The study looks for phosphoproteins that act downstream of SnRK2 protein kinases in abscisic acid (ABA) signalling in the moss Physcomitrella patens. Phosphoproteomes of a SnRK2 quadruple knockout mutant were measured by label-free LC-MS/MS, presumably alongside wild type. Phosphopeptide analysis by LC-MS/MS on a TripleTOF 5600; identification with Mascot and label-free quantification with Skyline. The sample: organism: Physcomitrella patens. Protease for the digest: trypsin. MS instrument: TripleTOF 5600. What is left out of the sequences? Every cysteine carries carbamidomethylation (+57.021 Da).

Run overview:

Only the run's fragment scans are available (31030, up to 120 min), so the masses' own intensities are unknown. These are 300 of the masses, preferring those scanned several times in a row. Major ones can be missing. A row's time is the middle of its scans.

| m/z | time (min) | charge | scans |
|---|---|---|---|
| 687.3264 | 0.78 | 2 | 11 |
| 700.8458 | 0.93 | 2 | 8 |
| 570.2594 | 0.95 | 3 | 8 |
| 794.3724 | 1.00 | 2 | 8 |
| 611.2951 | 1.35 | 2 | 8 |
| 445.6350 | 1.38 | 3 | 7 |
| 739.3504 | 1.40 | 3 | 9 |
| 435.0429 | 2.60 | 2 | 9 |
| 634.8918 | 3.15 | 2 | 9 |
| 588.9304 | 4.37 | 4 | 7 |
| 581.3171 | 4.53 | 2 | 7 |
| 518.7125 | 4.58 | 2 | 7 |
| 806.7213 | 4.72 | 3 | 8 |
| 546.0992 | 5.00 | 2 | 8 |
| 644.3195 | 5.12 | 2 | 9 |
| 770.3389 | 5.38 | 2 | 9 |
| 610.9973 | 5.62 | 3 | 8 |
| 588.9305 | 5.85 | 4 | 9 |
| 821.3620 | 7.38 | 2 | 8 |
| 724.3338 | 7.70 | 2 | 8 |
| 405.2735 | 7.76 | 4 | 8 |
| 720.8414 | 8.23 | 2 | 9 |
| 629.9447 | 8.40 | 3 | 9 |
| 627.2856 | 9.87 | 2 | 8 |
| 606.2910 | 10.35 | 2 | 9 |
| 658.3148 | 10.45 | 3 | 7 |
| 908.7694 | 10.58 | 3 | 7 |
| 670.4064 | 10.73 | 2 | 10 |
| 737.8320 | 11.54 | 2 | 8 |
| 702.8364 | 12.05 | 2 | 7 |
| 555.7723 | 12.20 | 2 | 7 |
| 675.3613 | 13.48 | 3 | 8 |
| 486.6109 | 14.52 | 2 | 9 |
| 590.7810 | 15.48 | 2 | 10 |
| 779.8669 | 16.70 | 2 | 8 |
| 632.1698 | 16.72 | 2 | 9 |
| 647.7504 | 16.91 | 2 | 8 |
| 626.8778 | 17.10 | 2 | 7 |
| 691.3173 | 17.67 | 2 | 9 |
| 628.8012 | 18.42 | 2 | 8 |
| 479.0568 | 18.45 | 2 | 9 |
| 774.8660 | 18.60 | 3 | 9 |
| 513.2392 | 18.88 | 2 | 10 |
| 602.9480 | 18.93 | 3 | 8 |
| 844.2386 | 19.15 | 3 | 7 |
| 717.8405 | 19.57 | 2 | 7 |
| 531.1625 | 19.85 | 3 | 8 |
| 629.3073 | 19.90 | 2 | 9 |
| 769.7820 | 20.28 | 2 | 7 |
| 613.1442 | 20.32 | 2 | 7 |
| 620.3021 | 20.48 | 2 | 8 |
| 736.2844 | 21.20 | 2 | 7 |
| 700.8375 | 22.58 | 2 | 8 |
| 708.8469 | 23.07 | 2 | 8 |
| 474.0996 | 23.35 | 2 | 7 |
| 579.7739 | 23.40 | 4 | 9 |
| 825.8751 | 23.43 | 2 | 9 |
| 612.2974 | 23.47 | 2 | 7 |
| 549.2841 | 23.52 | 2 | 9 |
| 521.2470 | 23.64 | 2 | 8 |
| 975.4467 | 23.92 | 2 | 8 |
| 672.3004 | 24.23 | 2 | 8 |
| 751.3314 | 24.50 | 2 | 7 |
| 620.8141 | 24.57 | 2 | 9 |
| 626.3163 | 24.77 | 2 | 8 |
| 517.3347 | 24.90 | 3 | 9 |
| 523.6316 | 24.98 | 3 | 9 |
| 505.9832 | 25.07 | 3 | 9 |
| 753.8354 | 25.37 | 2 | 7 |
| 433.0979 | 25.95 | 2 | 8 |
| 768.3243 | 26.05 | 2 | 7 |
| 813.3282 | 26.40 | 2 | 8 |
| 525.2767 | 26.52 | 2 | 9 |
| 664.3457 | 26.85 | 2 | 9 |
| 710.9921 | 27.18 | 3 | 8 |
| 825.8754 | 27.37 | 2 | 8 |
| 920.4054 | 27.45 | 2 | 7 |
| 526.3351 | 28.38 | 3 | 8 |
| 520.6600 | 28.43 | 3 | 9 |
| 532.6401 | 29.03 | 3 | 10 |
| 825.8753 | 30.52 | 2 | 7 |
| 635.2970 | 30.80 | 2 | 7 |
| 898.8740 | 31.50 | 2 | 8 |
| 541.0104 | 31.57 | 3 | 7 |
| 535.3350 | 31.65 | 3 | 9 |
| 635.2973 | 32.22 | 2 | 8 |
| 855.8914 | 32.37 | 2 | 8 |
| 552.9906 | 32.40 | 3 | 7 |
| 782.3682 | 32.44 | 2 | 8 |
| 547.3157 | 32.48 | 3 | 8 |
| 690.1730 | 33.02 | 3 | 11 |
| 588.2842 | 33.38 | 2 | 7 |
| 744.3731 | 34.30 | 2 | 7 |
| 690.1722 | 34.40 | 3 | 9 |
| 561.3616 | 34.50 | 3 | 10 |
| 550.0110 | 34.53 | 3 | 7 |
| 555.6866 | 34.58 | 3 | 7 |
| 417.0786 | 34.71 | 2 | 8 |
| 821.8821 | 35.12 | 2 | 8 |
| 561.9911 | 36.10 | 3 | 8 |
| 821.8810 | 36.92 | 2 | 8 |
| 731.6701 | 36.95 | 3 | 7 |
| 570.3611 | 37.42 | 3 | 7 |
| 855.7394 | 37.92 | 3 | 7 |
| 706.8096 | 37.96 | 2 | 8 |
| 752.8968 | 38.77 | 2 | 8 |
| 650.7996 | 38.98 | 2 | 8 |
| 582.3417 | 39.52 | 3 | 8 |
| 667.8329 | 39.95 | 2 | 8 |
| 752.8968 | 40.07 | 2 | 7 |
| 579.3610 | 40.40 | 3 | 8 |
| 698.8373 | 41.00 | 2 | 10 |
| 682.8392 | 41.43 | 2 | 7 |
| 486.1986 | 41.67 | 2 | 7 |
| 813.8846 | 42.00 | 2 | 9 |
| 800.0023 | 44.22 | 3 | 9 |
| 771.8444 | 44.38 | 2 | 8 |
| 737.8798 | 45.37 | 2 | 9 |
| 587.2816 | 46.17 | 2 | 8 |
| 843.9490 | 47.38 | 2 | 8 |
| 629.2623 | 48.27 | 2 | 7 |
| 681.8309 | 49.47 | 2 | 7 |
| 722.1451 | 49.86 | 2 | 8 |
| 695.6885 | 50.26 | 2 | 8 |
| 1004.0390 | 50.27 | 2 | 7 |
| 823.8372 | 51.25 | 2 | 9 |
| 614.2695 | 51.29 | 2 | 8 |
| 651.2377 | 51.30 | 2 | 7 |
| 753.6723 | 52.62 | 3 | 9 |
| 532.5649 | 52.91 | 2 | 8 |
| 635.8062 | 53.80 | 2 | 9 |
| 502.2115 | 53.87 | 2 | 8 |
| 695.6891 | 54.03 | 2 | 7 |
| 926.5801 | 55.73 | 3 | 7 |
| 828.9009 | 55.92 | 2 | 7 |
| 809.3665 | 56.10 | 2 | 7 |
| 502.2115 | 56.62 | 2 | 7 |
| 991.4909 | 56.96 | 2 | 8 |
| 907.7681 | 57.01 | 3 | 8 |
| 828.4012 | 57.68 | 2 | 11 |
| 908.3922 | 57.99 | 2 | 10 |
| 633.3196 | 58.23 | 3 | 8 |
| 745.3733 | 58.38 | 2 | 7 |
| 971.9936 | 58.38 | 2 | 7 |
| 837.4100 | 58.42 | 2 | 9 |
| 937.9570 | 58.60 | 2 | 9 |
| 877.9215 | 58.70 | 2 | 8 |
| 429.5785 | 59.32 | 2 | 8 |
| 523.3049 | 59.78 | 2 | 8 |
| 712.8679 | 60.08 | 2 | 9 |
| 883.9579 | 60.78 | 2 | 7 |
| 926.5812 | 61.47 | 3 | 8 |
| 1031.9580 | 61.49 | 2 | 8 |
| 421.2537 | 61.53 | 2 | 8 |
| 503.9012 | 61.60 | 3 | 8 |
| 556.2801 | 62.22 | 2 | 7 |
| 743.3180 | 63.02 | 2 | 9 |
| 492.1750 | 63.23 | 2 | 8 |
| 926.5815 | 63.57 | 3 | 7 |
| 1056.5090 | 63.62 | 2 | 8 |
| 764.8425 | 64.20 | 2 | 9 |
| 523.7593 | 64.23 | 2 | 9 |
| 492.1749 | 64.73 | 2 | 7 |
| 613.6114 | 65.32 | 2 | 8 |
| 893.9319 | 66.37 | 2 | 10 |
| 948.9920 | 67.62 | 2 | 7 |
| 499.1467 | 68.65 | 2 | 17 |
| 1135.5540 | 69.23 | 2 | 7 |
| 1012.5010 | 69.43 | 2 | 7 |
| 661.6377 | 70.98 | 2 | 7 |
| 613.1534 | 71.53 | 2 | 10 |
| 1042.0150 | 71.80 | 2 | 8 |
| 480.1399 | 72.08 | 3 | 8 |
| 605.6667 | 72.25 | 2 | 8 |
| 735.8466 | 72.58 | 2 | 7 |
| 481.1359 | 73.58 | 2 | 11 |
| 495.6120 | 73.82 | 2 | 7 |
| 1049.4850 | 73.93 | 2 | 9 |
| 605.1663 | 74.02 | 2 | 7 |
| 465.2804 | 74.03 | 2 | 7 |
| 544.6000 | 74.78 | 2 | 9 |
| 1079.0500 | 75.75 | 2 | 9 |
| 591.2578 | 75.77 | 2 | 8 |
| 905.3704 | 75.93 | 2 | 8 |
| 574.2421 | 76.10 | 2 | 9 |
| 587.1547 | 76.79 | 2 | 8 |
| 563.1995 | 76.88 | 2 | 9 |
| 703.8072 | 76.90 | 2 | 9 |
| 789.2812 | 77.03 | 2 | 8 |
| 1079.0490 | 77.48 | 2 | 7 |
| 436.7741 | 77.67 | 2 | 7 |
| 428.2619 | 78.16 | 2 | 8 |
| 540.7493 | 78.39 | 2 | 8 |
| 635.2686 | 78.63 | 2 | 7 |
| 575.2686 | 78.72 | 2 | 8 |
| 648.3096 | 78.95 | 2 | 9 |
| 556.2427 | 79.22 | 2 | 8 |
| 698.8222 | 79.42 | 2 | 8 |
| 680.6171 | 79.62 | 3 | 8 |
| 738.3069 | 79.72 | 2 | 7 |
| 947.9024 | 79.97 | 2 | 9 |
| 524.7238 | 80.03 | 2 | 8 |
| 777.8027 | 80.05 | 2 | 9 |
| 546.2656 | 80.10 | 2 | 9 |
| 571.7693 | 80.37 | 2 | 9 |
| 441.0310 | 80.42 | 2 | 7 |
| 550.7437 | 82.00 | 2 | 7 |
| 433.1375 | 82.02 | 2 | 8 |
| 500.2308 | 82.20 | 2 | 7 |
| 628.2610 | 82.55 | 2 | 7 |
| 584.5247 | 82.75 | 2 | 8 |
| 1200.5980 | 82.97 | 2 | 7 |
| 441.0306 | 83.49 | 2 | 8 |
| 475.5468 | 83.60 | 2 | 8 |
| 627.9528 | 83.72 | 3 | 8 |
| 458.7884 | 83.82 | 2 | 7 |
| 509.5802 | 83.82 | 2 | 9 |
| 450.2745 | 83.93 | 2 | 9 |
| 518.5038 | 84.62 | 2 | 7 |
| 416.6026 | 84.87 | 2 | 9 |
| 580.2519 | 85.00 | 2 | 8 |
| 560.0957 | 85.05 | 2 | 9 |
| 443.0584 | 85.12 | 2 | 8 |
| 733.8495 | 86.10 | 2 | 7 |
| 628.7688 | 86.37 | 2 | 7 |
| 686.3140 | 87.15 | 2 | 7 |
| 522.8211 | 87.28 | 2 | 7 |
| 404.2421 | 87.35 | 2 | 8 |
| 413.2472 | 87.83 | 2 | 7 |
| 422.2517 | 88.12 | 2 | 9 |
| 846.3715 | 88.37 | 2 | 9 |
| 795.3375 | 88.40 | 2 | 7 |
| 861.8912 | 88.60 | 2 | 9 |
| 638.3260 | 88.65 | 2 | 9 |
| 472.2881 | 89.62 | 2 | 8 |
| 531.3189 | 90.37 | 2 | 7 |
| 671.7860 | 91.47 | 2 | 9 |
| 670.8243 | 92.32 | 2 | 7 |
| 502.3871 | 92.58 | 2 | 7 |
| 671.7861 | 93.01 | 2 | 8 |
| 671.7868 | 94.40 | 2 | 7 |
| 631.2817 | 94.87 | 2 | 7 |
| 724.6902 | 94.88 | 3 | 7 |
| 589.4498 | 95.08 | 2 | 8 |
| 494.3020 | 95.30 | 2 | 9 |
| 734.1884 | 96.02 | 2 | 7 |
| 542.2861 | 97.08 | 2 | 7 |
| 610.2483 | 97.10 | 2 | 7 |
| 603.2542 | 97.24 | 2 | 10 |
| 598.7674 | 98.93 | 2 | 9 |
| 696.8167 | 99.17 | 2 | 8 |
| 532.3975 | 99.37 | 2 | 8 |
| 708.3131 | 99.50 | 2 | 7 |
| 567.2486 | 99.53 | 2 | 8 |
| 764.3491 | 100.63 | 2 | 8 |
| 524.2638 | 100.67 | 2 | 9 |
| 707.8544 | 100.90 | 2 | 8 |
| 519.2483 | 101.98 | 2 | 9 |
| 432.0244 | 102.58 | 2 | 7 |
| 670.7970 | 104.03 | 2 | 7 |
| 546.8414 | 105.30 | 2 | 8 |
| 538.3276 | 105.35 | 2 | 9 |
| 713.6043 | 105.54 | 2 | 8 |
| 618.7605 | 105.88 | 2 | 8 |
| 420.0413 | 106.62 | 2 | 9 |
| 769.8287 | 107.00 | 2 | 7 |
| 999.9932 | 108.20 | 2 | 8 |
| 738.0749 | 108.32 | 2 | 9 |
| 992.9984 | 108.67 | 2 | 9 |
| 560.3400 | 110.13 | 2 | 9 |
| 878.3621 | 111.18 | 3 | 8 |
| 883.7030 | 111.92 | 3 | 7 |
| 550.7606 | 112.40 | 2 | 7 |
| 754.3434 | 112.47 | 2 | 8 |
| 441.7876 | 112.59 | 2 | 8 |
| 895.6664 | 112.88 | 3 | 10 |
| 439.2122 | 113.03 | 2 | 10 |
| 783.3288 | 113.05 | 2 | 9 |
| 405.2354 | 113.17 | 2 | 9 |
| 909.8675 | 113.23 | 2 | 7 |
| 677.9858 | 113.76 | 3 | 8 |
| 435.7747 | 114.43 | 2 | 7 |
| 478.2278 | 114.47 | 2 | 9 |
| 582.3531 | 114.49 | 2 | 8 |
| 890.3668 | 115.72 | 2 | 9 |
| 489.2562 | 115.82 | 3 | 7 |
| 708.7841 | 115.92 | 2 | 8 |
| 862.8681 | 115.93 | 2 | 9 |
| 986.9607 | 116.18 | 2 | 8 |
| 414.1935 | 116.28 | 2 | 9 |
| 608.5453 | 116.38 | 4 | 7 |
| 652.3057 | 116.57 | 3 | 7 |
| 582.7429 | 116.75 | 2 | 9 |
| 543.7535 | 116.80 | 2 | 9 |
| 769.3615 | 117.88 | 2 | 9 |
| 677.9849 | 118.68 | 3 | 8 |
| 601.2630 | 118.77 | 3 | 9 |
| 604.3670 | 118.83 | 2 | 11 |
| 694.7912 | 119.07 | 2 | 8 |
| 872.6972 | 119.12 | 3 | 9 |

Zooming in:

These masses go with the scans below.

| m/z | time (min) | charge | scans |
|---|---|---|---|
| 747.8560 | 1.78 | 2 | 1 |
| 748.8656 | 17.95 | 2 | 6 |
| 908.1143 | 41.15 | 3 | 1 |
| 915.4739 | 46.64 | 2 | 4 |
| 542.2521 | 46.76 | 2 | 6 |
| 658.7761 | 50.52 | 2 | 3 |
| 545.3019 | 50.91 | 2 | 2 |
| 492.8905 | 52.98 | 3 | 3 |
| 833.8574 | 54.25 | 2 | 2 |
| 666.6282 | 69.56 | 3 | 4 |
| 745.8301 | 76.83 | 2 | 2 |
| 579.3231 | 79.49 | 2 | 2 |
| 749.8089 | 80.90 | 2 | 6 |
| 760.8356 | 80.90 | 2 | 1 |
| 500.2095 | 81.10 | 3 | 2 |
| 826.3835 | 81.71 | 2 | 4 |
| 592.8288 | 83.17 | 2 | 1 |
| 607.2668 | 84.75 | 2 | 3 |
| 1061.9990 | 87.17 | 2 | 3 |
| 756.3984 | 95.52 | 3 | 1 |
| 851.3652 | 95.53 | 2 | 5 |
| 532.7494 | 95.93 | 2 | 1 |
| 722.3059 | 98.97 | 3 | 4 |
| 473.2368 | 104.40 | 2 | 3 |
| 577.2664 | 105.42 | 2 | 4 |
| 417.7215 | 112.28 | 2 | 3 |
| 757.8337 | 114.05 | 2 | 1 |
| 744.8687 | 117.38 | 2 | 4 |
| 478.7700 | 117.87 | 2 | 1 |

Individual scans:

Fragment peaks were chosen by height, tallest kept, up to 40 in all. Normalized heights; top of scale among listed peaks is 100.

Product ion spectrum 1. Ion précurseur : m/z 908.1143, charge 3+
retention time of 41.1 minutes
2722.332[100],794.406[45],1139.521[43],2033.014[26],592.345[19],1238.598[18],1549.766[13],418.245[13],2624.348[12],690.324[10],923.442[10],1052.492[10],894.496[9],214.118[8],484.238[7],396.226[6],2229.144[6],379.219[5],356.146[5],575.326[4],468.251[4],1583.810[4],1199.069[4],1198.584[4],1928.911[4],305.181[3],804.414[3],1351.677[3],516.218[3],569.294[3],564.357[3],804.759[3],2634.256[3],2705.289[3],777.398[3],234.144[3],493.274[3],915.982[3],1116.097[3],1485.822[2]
Fragment matches:
y2 +SK: 234.144
y3 +A: 305.181
y4 +Y: 468.251
y5 +T: 569.294
y7 +PQ: 794.406
y8 +E: 923.442
y9 +E: 1052.492
y10 +S: 1139.521
y11 +V: 1238.598
y12 +L: 1351.677
y14 +PT: 1549.766
y18: 2033.014
y20 +PV: 2229.144
y21^2 +S(ph): 1198.584
b2 +VN: 214.118
b6: 690.324
b14: 1583.810
b17 +SEE: 1928.911
b4-H3PO4: 396.226
b5-H3PO4: 493.274
b6-H3PO4: 592.345
b14-H3PO4: 1485.822
b17-H3PO4^2: 915.982
parent: 2722.332
internal PEE: 356.146
internal PEEK: 484.238
Candidate peptides:
* VNIS(ph)PVPEEKPTLVSEEPQTYASK	confident, 99%

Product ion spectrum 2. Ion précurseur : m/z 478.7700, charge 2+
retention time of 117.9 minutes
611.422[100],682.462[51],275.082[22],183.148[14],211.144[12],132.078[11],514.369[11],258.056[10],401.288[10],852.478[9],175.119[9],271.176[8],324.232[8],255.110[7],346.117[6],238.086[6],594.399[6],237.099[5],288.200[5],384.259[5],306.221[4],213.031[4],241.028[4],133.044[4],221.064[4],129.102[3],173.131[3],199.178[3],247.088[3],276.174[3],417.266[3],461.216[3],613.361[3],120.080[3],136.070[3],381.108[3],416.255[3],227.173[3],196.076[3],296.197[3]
Fragment matches:
y1 +R: 175.119
y2 +L: 288.200
y3 +I: 401.288
y4 +I: 514.369
y5 +P: 611.422
y5^2: 306.221
y6 +A: 682.462
b2 +NC: 275.082
b3 +A: 346.117
y2-NH3: 271.176
y3-NH3: 384.259
y5-NH3: 594.399
b2-NH3: 258.056
a2: 247.088
internal PI-CO: 183.148
internal PI: 211.144
immonium C(cam): 133.044
Candidate peptides:
* NCAPIILR	confident, 99%

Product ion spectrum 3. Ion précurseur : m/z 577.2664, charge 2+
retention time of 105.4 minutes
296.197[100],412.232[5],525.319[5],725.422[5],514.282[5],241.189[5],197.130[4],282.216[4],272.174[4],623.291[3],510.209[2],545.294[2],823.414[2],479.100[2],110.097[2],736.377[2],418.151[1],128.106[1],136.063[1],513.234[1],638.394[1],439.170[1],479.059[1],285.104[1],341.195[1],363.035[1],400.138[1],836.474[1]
Fragment matches:
y2 +PR: 272.174
y3 +S(ph): 439.170
y4 +A: 510.209
y5 +L: 623.291
y6 +L: 736.377
y7 +S: 823.414
b4: 418.151
y3-H3PO4: 341.195
y4-H3PO4: 412.232
y5-H3PO4: 525.319
y6-H3PO4: 638.394
y7-H3PO4: 725.422
b5-H2O: 513.234
Candidate peptides:
* DSQSLLAS(ph)PR	confident, 99%

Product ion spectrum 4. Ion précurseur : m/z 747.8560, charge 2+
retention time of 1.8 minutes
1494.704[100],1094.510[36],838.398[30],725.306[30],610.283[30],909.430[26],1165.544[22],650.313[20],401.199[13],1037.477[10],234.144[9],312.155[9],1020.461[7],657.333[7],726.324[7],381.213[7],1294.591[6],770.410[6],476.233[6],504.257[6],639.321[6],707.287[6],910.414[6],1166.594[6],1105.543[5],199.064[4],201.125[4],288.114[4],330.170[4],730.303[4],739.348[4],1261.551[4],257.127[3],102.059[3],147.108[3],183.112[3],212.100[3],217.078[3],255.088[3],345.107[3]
Fragment matches:
y2 +SK: 234.144
y3 +F: 381.213
y6 +GGD: 610.283
y7 +D: 725.306
y8 +I: 838.398
y9 +A: 909.430
y10 +Q: 1037.477
y11 +G: 1094.510
y12 +A: 1165.544
y13 +E: 1294.591
b2 +LS: 201.125
b3 +E: 330.170
b4 +A: 401.199
b7 +GQA: 657.333
b8 +I: 770.410
b13: 1261.551
y7-H2O: 707.287
y10-NH3: 1020.461
b2-H2O: 183.112
b3-H2O: 312.155
b7-H2O: 639.321
parent-NH3^2: 739.348
parent: 1494.704
Candidate peptides:
* LSEAGQAIDGGDFSK	confident, 99%

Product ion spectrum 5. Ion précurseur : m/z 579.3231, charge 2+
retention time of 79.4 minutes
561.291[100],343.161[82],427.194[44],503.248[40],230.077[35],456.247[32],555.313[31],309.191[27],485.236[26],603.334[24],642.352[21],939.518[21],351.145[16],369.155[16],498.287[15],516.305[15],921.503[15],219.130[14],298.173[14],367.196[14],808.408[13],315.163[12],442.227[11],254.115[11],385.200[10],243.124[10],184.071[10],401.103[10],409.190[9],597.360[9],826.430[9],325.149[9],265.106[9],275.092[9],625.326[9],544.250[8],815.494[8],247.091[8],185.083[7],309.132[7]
Fragment matches:
y2 +LS: 219.130
y5 +PSI: 516.305
y6 +S: 603.334
y8 +IV: 815.494
b2 +ND: 230.077
b3 +I: 343.161
b4 +I: 456.247
b5 +V: 555.313
b6 +S: 642.352
b8 +PS: 826.430
b9 +I: 939.518
y5-H2O: 498.287
b3-H2O: 325.149
b6-NH3: 625.326
b8-H2O: 808.408
b9-H2O: 921.503
a3: 315.163
Candidate peptides:
* NDIIVSPSILS	confident, 99%

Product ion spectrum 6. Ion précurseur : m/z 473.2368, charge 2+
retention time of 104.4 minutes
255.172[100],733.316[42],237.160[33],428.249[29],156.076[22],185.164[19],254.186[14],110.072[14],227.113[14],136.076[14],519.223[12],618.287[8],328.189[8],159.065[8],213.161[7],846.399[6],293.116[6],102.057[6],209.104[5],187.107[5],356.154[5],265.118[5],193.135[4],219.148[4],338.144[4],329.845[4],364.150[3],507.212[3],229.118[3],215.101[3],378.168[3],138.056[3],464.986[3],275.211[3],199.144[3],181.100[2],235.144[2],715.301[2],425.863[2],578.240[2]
Fragment matches:
y1 +H: 156.076
y2 +A: 227.113
y3 +E: 356.154
y4 +Y: 519.223
y5 +V: 618.287
y6 +D: 733.316
y7 +L: 846.399
b2 +VL: 213.161
b3 +D: 328.189
y2-H2O: 209.104
y3-H2O: 338.144
y6-H2O: 715.301
a2: 185.164
internal DV-CO: 187.107
internal DV: 215.101
internal LD: 229.118
internal YE-CO: 265.118
internal YE: 293.116
internal YEA: 364.150
internal DVY: 378.168
internal DVYE: 507.212
immonium E: 102.057
immonium H: 110.072
immonium Y: 136.076
Candidate peptides:
* VLDVYEAH	confident, 99%

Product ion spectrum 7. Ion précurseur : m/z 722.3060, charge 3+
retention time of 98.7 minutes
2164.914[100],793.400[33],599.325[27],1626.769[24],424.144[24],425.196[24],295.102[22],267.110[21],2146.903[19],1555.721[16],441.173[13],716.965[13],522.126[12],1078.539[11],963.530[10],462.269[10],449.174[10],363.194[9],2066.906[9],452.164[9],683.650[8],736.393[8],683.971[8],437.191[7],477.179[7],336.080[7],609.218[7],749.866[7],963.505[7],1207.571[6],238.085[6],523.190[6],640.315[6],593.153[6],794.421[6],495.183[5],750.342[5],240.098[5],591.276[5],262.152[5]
Fragment matches:
y2 +SR: 262.152
y3 +T: 363.194
y4 +V: 462.269
y5 +H: 599.325
y6 +H: 736.393
y7 +G: 793.400
y9 +GI: 963.505
y10 +D: 1078.539
y11 +E: 1207.571
y14^2 +GYA: 749.866
y15 +G: 1555.721
y16 +A: 1626.769
b5-H3PO4: 441.173
b5-NH3: 522.126
b6-NH3: 593.153
parent: 2164.914
Candidate peptides:
* QGS(ph)GEAGGYAEDGIGHHVTSR	confident, 99%

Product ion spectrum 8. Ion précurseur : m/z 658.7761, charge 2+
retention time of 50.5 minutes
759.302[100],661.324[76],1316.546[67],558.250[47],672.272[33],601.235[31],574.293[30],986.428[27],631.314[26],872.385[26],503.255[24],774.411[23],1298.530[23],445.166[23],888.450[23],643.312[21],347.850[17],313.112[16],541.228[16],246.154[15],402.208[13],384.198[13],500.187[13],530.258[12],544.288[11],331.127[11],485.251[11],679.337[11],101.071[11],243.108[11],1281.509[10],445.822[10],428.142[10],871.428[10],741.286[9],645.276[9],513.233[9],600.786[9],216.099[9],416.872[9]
Fragment matches:
y2 +AR: 246.154
y4 +SS(ph): 500.187
y5 +T: 601.235
y6 +A: 672.272
y7 +S: 759.302
y8 +L: 872.385
y9 +N: 986.428
b3 +DSQ: 331.127
b4 +N: 445.166
b5 +L: 558.250
b6 +S: 645.276
y4-H3PO4: 402.208
y5-H3PO4: 503.255
y6-H3PO4: 574.293
y7-H3PO4: 661.324
y7-H2O: 741.286
y8-H3PO4: 774.411
y9-H3PO4: 888.450
b3-H2O: 313.112
b4-NH3: 428.142
b5-NH3: 541.228
a5: 530.258
parent: 1316.546
internal SQ: 216.099
internal QN: 243.108
immonium Q: 101.071
Candidate peptides:
* DSQNLSATSS(ph)AR	leaning, 80%
* DSQNLSATS(ph)SAR	doubtful, 20%

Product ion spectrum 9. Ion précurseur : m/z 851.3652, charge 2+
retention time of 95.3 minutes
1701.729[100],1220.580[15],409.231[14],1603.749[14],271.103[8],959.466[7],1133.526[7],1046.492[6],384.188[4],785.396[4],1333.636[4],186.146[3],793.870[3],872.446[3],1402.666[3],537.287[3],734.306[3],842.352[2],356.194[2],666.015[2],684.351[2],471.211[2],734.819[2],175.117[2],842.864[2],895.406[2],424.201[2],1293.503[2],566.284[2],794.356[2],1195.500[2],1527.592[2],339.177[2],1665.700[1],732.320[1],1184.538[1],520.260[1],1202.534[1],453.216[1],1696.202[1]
Fragment matches:
y1 +R: 175.117
y3 +PH: 409.231
y4 +Q: 537.287
y5 +F: 684.351
y6 +T: 785.396
y7 +S: 872.446
y8 +S: 959.466
y9 +S: 1046.492
y10 +S: 1133.526
y11 +S: 1220.580
y12 +L: 1333.636
b12: 1293.503
b14 +PH: 1527.592
y4-NH3: 520.260
y11-H2O: 1202.534
y13-H3PO4: 1402.666
b3-H3PO4: 271.103
b4-H3PO4: 384.188
b5-H3PO4: 471.211
b8-H3PO4: 732.320
b12-H3PO4: 1195.500
parent-H2O^2: 842.352
parent-NH3^2: 842.864
Candidate peptides:
* SNS(ph)LSSSSSTFQPHR	tentative, 60%
* S(ph)NSLSSSSSTFQPHR	tentative, 40%

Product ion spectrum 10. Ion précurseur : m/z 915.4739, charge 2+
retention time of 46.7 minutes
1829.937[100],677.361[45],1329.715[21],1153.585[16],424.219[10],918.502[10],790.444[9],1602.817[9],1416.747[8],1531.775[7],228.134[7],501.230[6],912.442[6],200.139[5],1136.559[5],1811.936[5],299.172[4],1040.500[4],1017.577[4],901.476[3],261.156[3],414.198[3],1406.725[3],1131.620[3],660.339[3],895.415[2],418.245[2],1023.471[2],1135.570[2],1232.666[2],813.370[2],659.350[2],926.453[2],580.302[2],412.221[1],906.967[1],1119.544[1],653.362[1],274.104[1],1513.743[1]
Fragment matches:
y2 +NK: 261.156
y3 +Y: 424.219
y6 +PGV: 677.361
y7 +L: 790.444
y8 +Q: 918.502
y9 +V: 1017.577
y10 +N: 1131.620
y11 +T: 1232.666
y12 +P: 1329.715
y13 +S: 1416.747
y14 +D: 1531.775
y15 +A: 1602.817
b2 +NI: 228.134
b3 +A: 299.172
b4 +D: 414.198
b5 +S: 501.230
b8 +PTN: 813.370
b9 +V: 912.442
b10 +Q: 1040.500
b11 +L: 1153.585
b14 +PGV: 1406.725
y6-NH3: 660.339
y8-NH3: 901.476
b9-NH3: 895.415
b10-NH3: 1023.471
b11-H2O: 1135.570
b11-NH3: 1136.559
a2: 200.139
parent-NH3^2: 906.967
parent: 1829.937
internal ADS: 274.104
internal PTNV: 412.221
internal PTNVQL: 653.362
Candidate peptides:
* NIADSPTNVQLPGVYNK	confident, 99%

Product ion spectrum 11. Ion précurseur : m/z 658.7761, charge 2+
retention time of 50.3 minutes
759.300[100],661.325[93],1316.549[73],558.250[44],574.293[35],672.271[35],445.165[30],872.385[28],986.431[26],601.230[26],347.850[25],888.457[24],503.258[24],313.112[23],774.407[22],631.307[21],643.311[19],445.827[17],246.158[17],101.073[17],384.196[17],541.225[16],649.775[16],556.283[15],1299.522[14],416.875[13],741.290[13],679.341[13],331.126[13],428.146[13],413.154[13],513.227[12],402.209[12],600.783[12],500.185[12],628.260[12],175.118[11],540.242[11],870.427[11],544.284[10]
Fragment matches:
y1 +R: 175.118
y2 +A: 246.158
y3 +S(ph): 413.154
y4 +S: 500.185
y5 +T: 601.230
y6 +A: 672.271
y7 +S: 759.300
y8 +L: 872.385
y9 +N: 986.431
b3 +DSQ: 331.126
b4 +N: 445.165
b5 +L: 558.250
y4-H3PO4: 402.209
y5-H3PO4: 503.258
y6-H3PO4: 574.293
y7-H3PO4: 661.325
y7-H2O: 741.290
y8-H3PO4: 774.407
y9-H3PO4: 888.457
b3-H2O: 313.112
b4-NH3: 428.146
b5-H2O: 540.242
b5-NH3: 541.225
b6-NH3: 628.260
parent-H2O^2: 649.775
parent: 1316.549
Candidate peptides:
* DSQNLSATSS(ph)AR	fairly confident, 85%
* DSQNLSATS(ph)SAR	doubtful, 15%

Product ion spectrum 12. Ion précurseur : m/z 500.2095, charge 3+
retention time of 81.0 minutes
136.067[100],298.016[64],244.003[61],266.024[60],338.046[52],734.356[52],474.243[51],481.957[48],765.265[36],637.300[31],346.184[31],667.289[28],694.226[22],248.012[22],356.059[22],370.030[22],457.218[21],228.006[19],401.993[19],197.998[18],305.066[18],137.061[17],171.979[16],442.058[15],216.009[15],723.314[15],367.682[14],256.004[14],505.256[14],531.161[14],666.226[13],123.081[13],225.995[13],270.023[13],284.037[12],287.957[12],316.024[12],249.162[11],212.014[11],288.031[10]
Fragment matches:
y4: 346.184
y5 +Q: 474.243
y6 +Y: 637.300
y7 +P: 734.356
y7^2: 367.682
b2 +HS(ph): 305.066
b4 +PE: 531.161
b5 +Y: 694.226
b6 +A: 765.265
y5-NH3: 457.218
b6-H3PO4: 667.289
a5: 666.226
Candidate peptides:
* HS(ph)PEYAPYQGGGR	confident, 98%

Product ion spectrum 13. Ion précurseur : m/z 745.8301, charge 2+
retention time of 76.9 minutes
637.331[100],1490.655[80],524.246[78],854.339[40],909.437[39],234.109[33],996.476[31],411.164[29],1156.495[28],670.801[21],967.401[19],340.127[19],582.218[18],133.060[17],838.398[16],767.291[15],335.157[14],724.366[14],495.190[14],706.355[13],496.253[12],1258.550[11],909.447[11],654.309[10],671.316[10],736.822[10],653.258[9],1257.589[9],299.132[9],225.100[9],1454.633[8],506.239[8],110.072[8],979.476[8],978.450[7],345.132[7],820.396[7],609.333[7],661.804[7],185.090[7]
Fragment matches:
y1 +N: 133.060
y2 +T: 234.109
y3 +T: 335.157
y4 +C: 495.190
y5 +S: 582.218
y6 +A: 653.258
y7 +N: 767.291
y8 +S: 854.339
y9 +I: 967.401
b2 +HS: 225.100
b3 +D: 340.127
b4 +A: 411.164
b5 +I: 524.246
b6 +I: 637.331
b7 +S: 724.366
b8 +N: 838.398
b9 +A: 909.447
b10 +S: 996.476
b11 +C: 1156.495
b5-H2O: 506.239
b7-H2O: 706.355
b8-H2O: 820.396
b10-H2O: 978.450
b13-H2O^2: 670.801
a5: 496.253
a6: 609.333
parent-H2O^2: 736.822
parent: 1490.655
immonium H: 110.072
Candidate peptides:
* HSDAIISNASCTTN	confident, 99%

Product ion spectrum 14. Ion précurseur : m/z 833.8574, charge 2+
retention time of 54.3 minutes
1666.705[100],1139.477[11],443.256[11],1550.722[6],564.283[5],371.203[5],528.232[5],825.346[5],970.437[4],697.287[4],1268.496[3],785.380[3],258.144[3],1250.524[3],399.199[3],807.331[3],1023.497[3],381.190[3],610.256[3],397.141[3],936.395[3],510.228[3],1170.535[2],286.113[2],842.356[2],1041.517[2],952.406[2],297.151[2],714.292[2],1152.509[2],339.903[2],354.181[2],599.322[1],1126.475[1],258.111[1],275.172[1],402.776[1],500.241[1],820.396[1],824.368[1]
Fragment matches:
y2 +QK: 275.172
y4 +PA: 443.256
y5 +S(ph): 610.256
y6 +S: 697.287
y7 +Q: 825.346
y10 +GEQ: 1139.477
y11 +E: 1268.496
b5: 286.113
b6 +L: 399.199
b7 +E: 528.232
b9 +GE: 714.292
b10 +Q: 842.356
b11 +Q: 970.437
y2-NH3: 258.144
y6-H3PO4: 599.322
y7-H2O: 807.331
y8-NH3: 936.395
y10-H3PO4: 1041.517
y11-H3PO4: 1170.535
y11-H2O: 1250.524
b6-H2O: 381.190
b7-H2O: 510.228
b10-H2O: 824.368
b11-H2O: 952.406
b13-H3PO4: 1126.475
a6: 371.203
a7: 500.241
parent: 1666.705
Candidate peptides:
* GGGGGLEGEQQSS(ph)PAQK	confident, 98%

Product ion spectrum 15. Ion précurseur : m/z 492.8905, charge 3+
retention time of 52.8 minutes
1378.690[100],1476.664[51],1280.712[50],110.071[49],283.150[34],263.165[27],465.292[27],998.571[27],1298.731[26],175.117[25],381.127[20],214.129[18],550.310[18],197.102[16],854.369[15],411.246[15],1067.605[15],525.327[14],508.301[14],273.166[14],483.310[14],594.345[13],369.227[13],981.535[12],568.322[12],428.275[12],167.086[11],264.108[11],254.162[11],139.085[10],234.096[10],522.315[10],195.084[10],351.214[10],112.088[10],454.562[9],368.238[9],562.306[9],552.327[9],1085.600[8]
Fragment matches:
y1 +R: 175.117
y3 +PR: 428.275
y4 +P: 525.327
y4^2: 263.165
b2 +GR: 214.129
b3 +S(ph): 381.127
y3-NH3: 411.246
y4-NH3: 508.301
y5-H3PO4: 594.345
y9-H3PO4: 998.571
b2-NH3: 197.102
b3-H3PO4: 283.150
b6-H3PO4: 550.310
b8-H3PO4: 854.369
parent: 1476.664
internal PR: 254.162
internal PPR: 351.214
immonium H: 110.071
immonium R-NH3: 112.088
Candidate peptides:
* GRS(ph)PLGHS(ph)PPRR	confident, 99%

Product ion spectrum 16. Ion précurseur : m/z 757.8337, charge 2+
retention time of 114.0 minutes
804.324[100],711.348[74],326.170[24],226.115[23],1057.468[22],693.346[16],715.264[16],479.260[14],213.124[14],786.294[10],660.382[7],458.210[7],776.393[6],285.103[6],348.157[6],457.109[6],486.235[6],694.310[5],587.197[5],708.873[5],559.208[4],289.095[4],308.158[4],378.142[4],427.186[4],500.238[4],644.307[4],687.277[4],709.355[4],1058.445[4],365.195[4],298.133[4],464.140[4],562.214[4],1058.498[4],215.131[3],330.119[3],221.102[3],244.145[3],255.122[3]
Fragment matches:
y4: 378.142
y8: 804.324
y11 +PGV: 1057.468
b4: 458.210
b7 +PGV: 711.348
b7-H2O: 693.346
internal PAEE: 427.186
internal PQPGV: 479.260
Candidate peptides:
* MTPQPGVPAEECGAA	tentative, 60%
* another sequence or form	tentative, 40%

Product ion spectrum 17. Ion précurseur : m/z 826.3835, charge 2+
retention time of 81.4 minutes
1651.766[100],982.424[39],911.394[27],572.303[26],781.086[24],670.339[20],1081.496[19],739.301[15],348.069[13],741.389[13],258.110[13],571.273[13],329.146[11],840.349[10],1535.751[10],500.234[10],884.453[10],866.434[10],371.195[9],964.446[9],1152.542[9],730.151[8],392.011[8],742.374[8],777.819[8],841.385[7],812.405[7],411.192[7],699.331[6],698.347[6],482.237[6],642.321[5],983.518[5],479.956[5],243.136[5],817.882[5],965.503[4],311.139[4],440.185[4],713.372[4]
Fragment matches:
y5: 572.303
y6 +S(ph): 739.301
y7 +T: 840.349
y8 +A: 911.394
y9 +A: 982.424
y10 +V: 1081.496
y11 +A: 1152.542
b2 +LE: 243.136
b3 +Q: 371.195
b4 +E: 500.234
b5 +A: 571.273
b6 +V: 670.339
b7 +A: 741.389
b8 +A: 812.405
y7-H3PO4: 742.374
y9-H3PO4: 884.453
y10-H3PO4: 983.518
parent-NH3^2: 817.882
parent: 1651.766
internal EQ: 258.110
internal QEA: 329.146
Candidate peptides:
* LEQEAVAATS(ph)PAQEK	confident, 98%

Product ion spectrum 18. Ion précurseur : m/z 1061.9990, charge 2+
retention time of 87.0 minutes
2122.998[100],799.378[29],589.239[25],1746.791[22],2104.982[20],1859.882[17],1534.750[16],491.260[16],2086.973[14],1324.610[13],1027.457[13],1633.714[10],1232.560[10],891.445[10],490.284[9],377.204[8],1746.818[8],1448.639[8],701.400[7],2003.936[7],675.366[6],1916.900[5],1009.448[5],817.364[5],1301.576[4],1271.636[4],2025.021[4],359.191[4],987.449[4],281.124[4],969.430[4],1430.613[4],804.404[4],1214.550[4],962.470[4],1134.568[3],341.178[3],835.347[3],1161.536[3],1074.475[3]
Fragment matches:
y4: 377.204
y5 +L: 490.284
y7 +GQ: 675.366
y8 +E: 804.404
y9 +S: 891.445
y10 +A: 962.470
y14: 1324.610
y16 +PI: 1534.750
b6: 589.239
b8 +PI: 799.378
b10 +ST: 987.449
b11 +S: 1074.475
b12 +S: 1161.536
b13 +A: 1232.560
b15 +SE: 1448.639
b17 +GQ: 1633.714
b18 +L: 1746.791
b19 +L: 1859.882
b20 +G: 1916.900
b21 +S: 2003.936
y4-H2O: 359.191
b4-H3PO4: 281.124
b6-H3PO4: 491.260
b8-H3PO4: 701.400
b10-H2O: 969.430
b13-H3PO4: 1134.568
b13-H2O: 1214.550
b14-H2O: 1301.576
b15-H2O: 1430.613
parent: 2122.998
Candidate peptides:
* GPGS(ph)PLPISTSSASEGQLLGST	confident, 99%

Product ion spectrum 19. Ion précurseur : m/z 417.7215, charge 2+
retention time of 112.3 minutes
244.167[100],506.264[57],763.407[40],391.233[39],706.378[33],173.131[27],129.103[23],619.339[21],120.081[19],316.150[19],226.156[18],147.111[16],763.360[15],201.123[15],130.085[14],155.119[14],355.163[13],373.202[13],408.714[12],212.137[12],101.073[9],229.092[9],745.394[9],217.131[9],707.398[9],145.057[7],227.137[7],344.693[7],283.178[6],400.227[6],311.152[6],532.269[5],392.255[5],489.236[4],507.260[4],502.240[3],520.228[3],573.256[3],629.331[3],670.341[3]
Fragment matches:
y1 +K: 147.111
y2 +P: 244.167
y3 +F: 391.233
y4 +D: 506.264
y5 +L: 619.339
y6 +S: 706.378
y7 +G: 763.407
y1-H2O: 129.103
y1-NH3: 130.085
y2-H2O: 226.156
y2-NH3: 227.137
y4-NH3: 489.236
y6-H2O^2: 344.693
y7-H2O: 745.394
y7-H2O^2: 373.202
b6-H2O: 573.256
parent-H2O^2: 408.714
internal SL: 201.123
internal SLD: 316.150
immonium F: 120.081
Candidate peptides:
* AGSLDFPK	confident, 99%

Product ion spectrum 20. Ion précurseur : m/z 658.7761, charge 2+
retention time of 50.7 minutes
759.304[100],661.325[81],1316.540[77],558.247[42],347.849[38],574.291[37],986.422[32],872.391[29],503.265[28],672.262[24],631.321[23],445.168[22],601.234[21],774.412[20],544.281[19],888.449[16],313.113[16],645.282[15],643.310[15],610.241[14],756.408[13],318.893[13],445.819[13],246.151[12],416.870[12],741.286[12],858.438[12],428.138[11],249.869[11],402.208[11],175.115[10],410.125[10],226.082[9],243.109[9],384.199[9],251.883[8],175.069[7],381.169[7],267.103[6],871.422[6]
Same precursor as scan 11 and at about the same time. Recurring here: scan 11's b4, b5, y2, y5, y6, y7, y8 and y9.
Fragment matches:
y2 +AR: 246.151
y5 +TSS(ph): 601.234
y6 +A: 672.262
y7 +S: 759.304
y8 +L: 872.391
y9 +N: 986.422
b4: 445.168
b5 +L: 558.247
b6 +S: 645.282
y4-H3PO4: 402.208
y5-H3PO4: 503.265
y6-H3PO4: 574.291
y7-H3PO4: 661.325
y7-H2O: 741.286
y8-H3PO4: 774.412
y9-H3PO4: 888.449
b3-H2O: 313.113
b4-NH3: 428.138
a2: 175.069
parent: 1316.540
internal QN: 243.109
Candidate peptides:
* DSQNLSATSS(ph)AR	leaning, 65%
* DSQNLSATS(ph)SAR	doubtful, 30%

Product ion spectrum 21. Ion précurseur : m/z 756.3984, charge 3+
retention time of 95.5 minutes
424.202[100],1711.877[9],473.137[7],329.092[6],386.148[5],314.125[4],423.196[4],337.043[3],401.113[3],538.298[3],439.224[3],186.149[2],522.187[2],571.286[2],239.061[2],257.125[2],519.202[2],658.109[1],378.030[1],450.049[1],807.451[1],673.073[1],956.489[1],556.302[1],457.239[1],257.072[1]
Fragment matches:
y17: 1711.877
y19^2 +TV: 956.489
b3 +AGQ: 257.125
b5 +VT: 457.239
b6 +V: 556.302
y17-H3PO4^2: 807.451
b5-H2O: 439.224
b6-H2O: 538.298
Candidate peptides:
* AGQVTVPPPSAPAAATKPSS(ph)PKK	tentative, 40%
* AGQVTVPPPSAPAAATKPS(ph)SPKK	doubtful, 10%
* AGQVTVPPPSAPAAAT(ph)KPSSPKK	doubtful, 5%
* another sequence or form	tentative, 45%

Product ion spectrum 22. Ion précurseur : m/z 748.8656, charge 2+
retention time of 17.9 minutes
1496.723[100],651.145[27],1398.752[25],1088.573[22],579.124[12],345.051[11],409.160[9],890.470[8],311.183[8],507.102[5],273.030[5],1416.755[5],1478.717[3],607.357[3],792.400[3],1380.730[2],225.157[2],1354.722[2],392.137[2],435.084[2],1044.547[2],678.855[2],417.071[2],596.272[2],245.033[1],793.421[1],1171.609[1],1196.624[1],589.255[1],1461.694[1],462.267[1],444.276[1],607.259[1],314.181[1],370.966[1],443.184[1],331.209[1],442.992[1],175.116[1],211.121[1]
Fragment matches:
y3 +GVR: 331.209
y5 +YL: 607.357
y7 +GE: 793.421
y8 +P: 890.470
y10 +PT: 1088.573
b3 +ART(ph): 409.160
b5 +PT: 607.259
y3-NH3: 314.181
y11-H3PO4: 1171.609
b2-NH3: 211.121
b3-H3PO4: 311.183
b3-NH3: 392.137
b5-H2O: 589.255
b8-H3PO4: 792.400
parent: 1496.723
Candidate peptides:
* ART(ph)PTPGEYLGVR	confident, 99%

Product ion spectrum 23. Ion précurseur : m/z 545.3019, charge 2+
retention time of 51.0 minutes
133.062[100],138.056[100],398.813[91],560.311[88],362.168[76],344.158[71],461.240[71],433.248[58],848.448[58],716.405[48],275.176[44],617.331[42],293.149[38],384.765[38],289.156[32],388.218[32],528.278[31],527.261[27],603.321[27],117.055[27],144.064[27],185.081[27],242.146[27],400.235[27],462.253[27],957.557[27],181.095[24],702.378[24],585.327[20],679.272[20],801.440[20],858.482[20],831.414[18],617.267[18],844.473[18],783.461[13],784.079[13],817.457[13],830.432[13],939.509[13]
Fragment matches:
y1 +N: 133.062
y3 +GV: 289.156
y4 +V: 388.218
y8: 848.448
b3 +GAI: 242.146
b6 +PTY: 603.321
b7 +V: 702.378
b8 +V: 801.440
b9 +G: 858.482
b10 +V: 957.557
y8-H2O: 830.432
y8-NH3: 831.414
internal PTYV: 461.240
internal PTYVV: 560.311
internal PTYVVG: 617.331
Candidate peptides:
* GAIPTYVVGVN	confident, 98%

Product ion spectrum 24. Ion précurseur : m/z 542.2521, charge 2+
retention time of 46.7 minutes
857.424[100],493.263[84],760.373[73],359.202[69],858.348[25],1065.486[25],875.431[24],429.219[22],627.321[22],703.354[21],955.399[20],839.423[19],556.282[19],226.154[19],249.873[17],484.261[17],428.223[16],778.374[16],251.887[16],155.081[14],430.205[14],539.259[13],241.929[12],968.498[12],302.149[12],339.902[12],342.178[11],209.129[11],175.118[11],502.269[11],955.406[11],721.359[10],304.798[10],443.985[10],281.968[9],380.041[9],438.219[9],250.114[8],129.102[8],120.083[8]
Fragment matches:
y1 +R: 175.118
y3 +PS: 359.202
y7: 858.348
y8 +P: 955.406
b2 +KP: 226.154
y3-NH3: 342.178
y4-H3PO4: 428.223
y5-H3PO4: 556.282
y6-H3PO4: 703.354
y7-H3PO4: 760.373
y8-H3PO4: 857.424
y8-H3PO4^2: 429.219
b2-NH3: 209.129
b6-H3PO4: 627.321
parent-H3PO4^2: 493.263
internal PG: 155.081
internal PGF: 302.149
internal PGFQ: 430.205
Candidate peptides:
* KPGFQS(ph)PSR	confident, 99%

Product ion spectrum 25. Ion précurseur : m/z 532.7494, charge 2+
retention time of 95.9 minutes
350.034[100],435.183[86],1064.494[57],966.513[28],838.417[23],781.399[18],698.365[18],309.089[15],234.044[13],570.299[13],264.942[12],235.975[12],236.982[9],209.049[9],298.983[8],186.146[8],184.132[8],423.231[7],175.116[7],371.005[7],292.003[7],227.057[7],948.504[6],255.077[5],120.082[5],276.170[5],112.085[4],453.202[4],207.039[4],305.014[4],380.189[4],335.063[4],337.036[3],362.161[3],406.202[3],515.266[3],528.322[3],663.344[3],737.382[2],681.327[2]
Fragment matches:
y1 +R: 175.116
y2 +T: 276.170
y3 +F: 423.231
y4 +F: 570.299
y5 +Q: 698.365
y3-NH3: 406.202
y5-NH3: 681.327
y6-H3PO4: 781.399
y7-H3PO4: 838.417
immonium R-NH3: 112.085
immonium F: 120.082
Candidate peptides:
* KGT(ph)QFFTR	confident, 99%

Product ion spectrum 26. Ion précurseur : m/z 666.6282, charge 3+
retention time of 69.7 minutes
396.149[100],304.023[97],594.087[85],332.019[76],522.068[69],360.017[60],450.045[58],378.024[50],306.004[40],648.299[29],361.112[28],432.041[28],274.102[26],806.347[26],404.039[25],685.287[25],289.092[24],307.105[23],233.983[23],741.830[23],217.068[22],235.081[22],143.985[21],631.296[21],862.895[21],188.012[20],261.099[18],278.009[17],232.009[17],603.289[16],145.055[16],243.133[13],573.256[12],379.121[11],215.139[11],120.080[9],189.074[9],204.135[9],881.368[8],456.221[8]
Fragment matches:
y2 +GK: 204.135
y4 +HD: 456.221
y5 +F: 603.289
y11^2: 685.287
y12^2 +I: 741.830
y13^2 +E: 806.347
y14^2 +L: 862.895
b3 +SGE: 274.102
immonium F: 120.080
Candidate peptides:
* SGELEIFGM(ox)HYDFHDGK	fairly confident, 90%

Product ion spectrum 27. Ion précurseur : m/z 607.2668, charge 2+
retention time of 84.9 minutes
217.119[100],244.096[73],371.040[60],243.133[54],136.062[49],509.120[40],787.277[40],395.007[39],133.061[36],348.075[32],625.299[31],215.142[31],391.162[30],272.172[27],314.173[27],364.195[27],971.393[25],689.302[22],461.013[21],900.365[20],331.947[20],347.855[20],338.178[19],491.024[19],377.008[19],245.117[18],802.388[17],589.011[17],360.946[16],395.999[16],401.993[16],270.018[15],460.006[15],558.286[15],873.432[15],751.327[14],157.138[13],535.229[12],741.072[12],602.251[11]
Fragment matches:
y2 +PR: 272.172
y6: 787.277
y7 +L: 900.365
y8 +A: 971.393
b2 +LE: 243.133
b3 +A: 314.173
y6-H3PO4: 689.302
y7-H3PO4: 802.388
y8-H3PO4: 873.432
a2: 215.142
parent-H3PO4^2: 558.286
Candidate peptides:
* LEALSNS(ph)M(ox)PR	tentative, 60%
* LEALS(ph)NSM(ox)PR	doubtful, 30%

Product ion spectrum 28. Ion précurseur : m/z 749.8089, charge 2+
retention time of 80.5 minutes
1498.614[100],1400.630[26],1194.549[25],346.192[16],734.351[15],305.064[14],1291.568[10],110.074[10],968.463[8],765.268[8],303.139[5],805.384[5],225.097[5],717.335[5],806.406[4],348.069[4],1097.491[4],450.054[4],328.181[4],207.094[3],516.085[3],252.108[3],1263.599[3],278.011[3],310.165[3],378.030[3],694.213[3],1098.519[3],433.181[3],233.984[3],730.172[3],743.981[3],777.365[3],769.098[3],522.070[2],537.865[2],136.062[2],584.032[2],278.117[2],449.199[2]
Same neutral mass as scan 12, in a different charge state. The peaks in common include that scan's b2, b5, b6 and y7.
Fragment matches:
y7: 734.351
y8 +A: 805.384
y9 +Y: 968.463
y10 +E: 1097.491
y11 +P: 1194.549
b2 +HS(ph): 305.064
b5 +PEY: 694.213
b6 +A: 765.268
y7-NH3: 717.335
y12-H3PO4: 1263.599
b4-H3PO4: 433.181
immonium H: 110.074
Candidate peptides:
* HS(ph)PEYAPYQGGGR	confident, 99%

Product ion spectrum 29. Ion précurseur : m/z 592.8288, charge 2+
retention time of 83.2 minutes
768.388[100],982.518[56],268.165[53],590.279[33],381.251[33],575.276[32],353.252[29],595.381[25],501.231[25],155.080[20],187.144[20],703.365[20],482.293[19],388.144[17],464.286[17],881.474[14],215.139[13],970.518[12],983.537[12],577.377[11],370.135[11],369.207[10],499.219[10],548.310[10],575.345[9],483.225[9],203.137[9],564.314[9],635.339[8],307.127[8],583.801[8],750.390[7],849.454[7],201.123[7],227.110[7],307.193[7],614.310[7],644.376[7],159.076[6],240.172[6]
Fragment matches:
y2 +LA: 203.137
y7: 590.279
y8 +I: 703.365
y11 +PGL: 970.518
b2 +TL: 215.139
b4 +PG: 369.207
b5 +L: 482.293
b6 +I: 595.381
b11: 982.518
b5-H2O: 464.286
b6-H2O: 577.377
a2: 187.144
internal LPG: 268.165
internal LPGL: 381.251
Candidate peptides:
* TLPGLIGGSADLA	fairly confident, 85%
* another sequence or form	doubtful, 15%

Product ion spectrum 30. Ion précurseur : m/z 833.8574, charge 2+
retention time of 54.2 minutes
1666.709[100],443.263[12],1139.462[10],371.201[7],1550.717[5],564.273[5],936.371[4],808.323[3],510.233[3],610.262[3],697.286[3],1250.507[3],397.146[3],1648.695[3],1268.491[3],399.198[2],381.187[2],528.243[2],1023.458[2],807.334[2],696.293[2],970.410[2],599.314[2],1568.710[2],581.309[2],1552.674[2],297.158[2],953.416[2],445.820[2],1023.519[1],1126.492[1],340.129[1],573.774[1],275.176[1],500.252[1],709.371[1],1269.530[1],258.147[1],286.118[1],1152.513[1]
Same precursor as scan 14 and at about the same time. The peaks in common include scan 14's b6, b7, y2, y4, y5, y6, y10 and y11.
Fragment matches:
y2 +QK: 275.176
y4 +PA: 443.263
y5 +S(ph): 610.262
y6 +S: 697.286
y8 +QQ: 953.416
y10 +GE: 1139.462
y11 +E: 1268.491
y15: 1552.674
b5: 286.118
b6 +L: 399.198
b7 +E: 528.243
b11: 970.410
y2-NH3: 258.147
y6-H3PO4: 599.314
y7-H2O: 807.334
y7-NH3: 808.323
y8-NH3: 936.371
y11-H2O: 1250.507
b6-H2O: 381.187
b7-H2O: 510.233
b9-H2O: 696.293
b13-H3PO4: 1126.492
parent: 1666.709
internal PAQ: 297.158
Candidate peptides:
* GGGGGLEGEQQSS(ph)PAQK	confident, 98%

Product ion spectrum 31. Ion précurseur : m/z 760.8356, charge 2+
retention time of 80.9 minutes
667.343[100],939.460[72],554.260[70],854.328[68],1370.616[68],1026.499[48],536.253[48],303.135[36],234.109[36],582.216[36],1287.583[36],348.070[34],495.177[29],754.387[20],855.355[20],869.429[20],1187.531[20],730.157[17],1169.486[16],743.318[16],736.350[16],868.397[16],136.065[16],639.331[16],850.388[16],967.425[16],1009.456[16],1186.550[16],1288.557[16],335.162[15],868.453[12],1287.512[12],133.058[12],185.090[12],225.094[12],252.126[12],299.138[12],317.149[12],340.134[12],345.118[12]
Fragment matches:
y2 +TN: 234.109
y3 +T: 335.162
y5 +SC: 582.216
y8 +SNA: 854.328
y9 +I: 967.425
b2 +HS: 225.094
b3 +D: 340.134
b5 +TI: 554.260
b6 +I: 667.343
b7 +S: 754.387
b9 +NA: 939.460
b10 +S: 1026.499
b12 +CT: 1287.583
y3-H2O: 317.149
b5-H2O: 536.253
b7-H2O: 736.350
b8-H2O: 850.388
b10-NH3: 1009.456
b11-NH3: 1169.486
b13-H2O: 1370.616
Candidate peptides:
* HSDTIISNASCTTN	confident, 99%

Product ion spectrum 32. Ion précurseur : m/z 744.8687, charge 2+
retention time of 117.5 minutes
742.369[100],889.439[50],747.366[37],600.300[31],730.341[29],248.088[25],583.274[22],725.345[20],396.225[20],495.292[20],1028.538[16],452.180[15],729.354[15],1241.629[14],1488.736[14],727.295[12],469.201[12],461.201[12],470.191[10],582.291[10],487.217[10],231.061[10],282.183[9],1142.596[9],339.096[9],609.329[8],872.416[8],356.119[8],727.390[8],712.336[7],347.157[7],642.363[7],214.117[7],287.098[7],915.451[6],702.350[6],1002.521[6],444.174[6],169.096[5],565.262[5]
Fragment matches: -
Candidate peptides: no confident match

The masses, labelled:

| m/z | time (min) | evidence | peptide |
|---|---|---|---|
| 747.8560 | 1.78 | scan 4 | LSEAGQAIDGGDFSK |
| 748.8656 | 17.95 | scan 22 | ART(ph)PTPGEYLGVR |
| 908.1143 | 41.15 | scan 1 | VNIS(ph)PVPEEKPTLVSEEPQTYASK |
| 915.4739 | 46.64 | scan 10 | NIADSPTNVQLPGVYNK |
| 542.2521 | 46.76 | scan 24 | KPGFQS(ph)PSR |
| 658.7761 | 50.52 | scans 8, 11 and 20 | DSQNLSATSS(ph)AR (site uncertain) |
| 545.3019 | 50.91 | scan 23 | GAIPTYVVGVN |
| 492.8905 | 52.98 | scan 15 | GRS(ph)PLGHS(ph)PPRR |
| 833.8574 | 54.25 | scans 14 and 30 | GGGGGLEGEQQSS(ph)PAQK |
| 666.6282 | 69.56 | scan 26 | SGELEIFGM(ox)HYDFHDGK |
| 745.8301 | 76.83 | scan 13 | HSDAIISNASCTTN |
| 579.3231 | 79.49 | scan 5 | NDIIVSPSILS |
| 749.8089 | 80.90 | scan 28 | HS(ph)PEYAPYQGGGR |
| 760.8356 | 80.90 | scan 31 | HSDTIISNASCTTN |
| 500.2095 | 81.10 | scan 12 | HS(ph)PEYAPYQGGGR |
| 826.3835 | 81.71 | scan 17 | LEQEAVAATS(ph)PAQEK |
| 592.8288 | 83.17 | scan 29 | TLPGLIGGSADLA |
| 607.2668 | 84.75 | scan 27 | LEALSNS(ph)M(ox)PR (site uncertain) |
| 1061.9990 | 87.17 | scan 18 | GPGS(ph)PLPISTSSASEGQLLGST |
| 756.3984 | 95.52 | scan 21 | AGQVTVPPPSAPAAATKPSS(ph)PKK (only a guess) |
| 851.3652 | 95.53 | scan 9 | SNS(ph)LSSSSSTFQPHR (site uncertain) |
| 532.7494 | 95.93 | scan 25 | KGT(ph)QFFTR |
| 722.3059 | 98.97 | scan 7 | QGS(ph)GEAGGYAEDGIGHHVTSR |
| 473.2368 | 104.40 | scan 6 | VLDVYEAH |
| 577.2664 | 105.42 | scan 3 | DSQSLLAS(ph)PR |
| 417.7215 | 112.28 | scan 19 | AGSLDFPK |
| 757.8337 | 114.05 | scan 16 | MTPQPGVPAEECGAA (uncertain) |
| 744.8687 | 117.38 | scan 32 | not assigned |
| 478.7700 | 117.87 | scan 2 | NCAPIILR |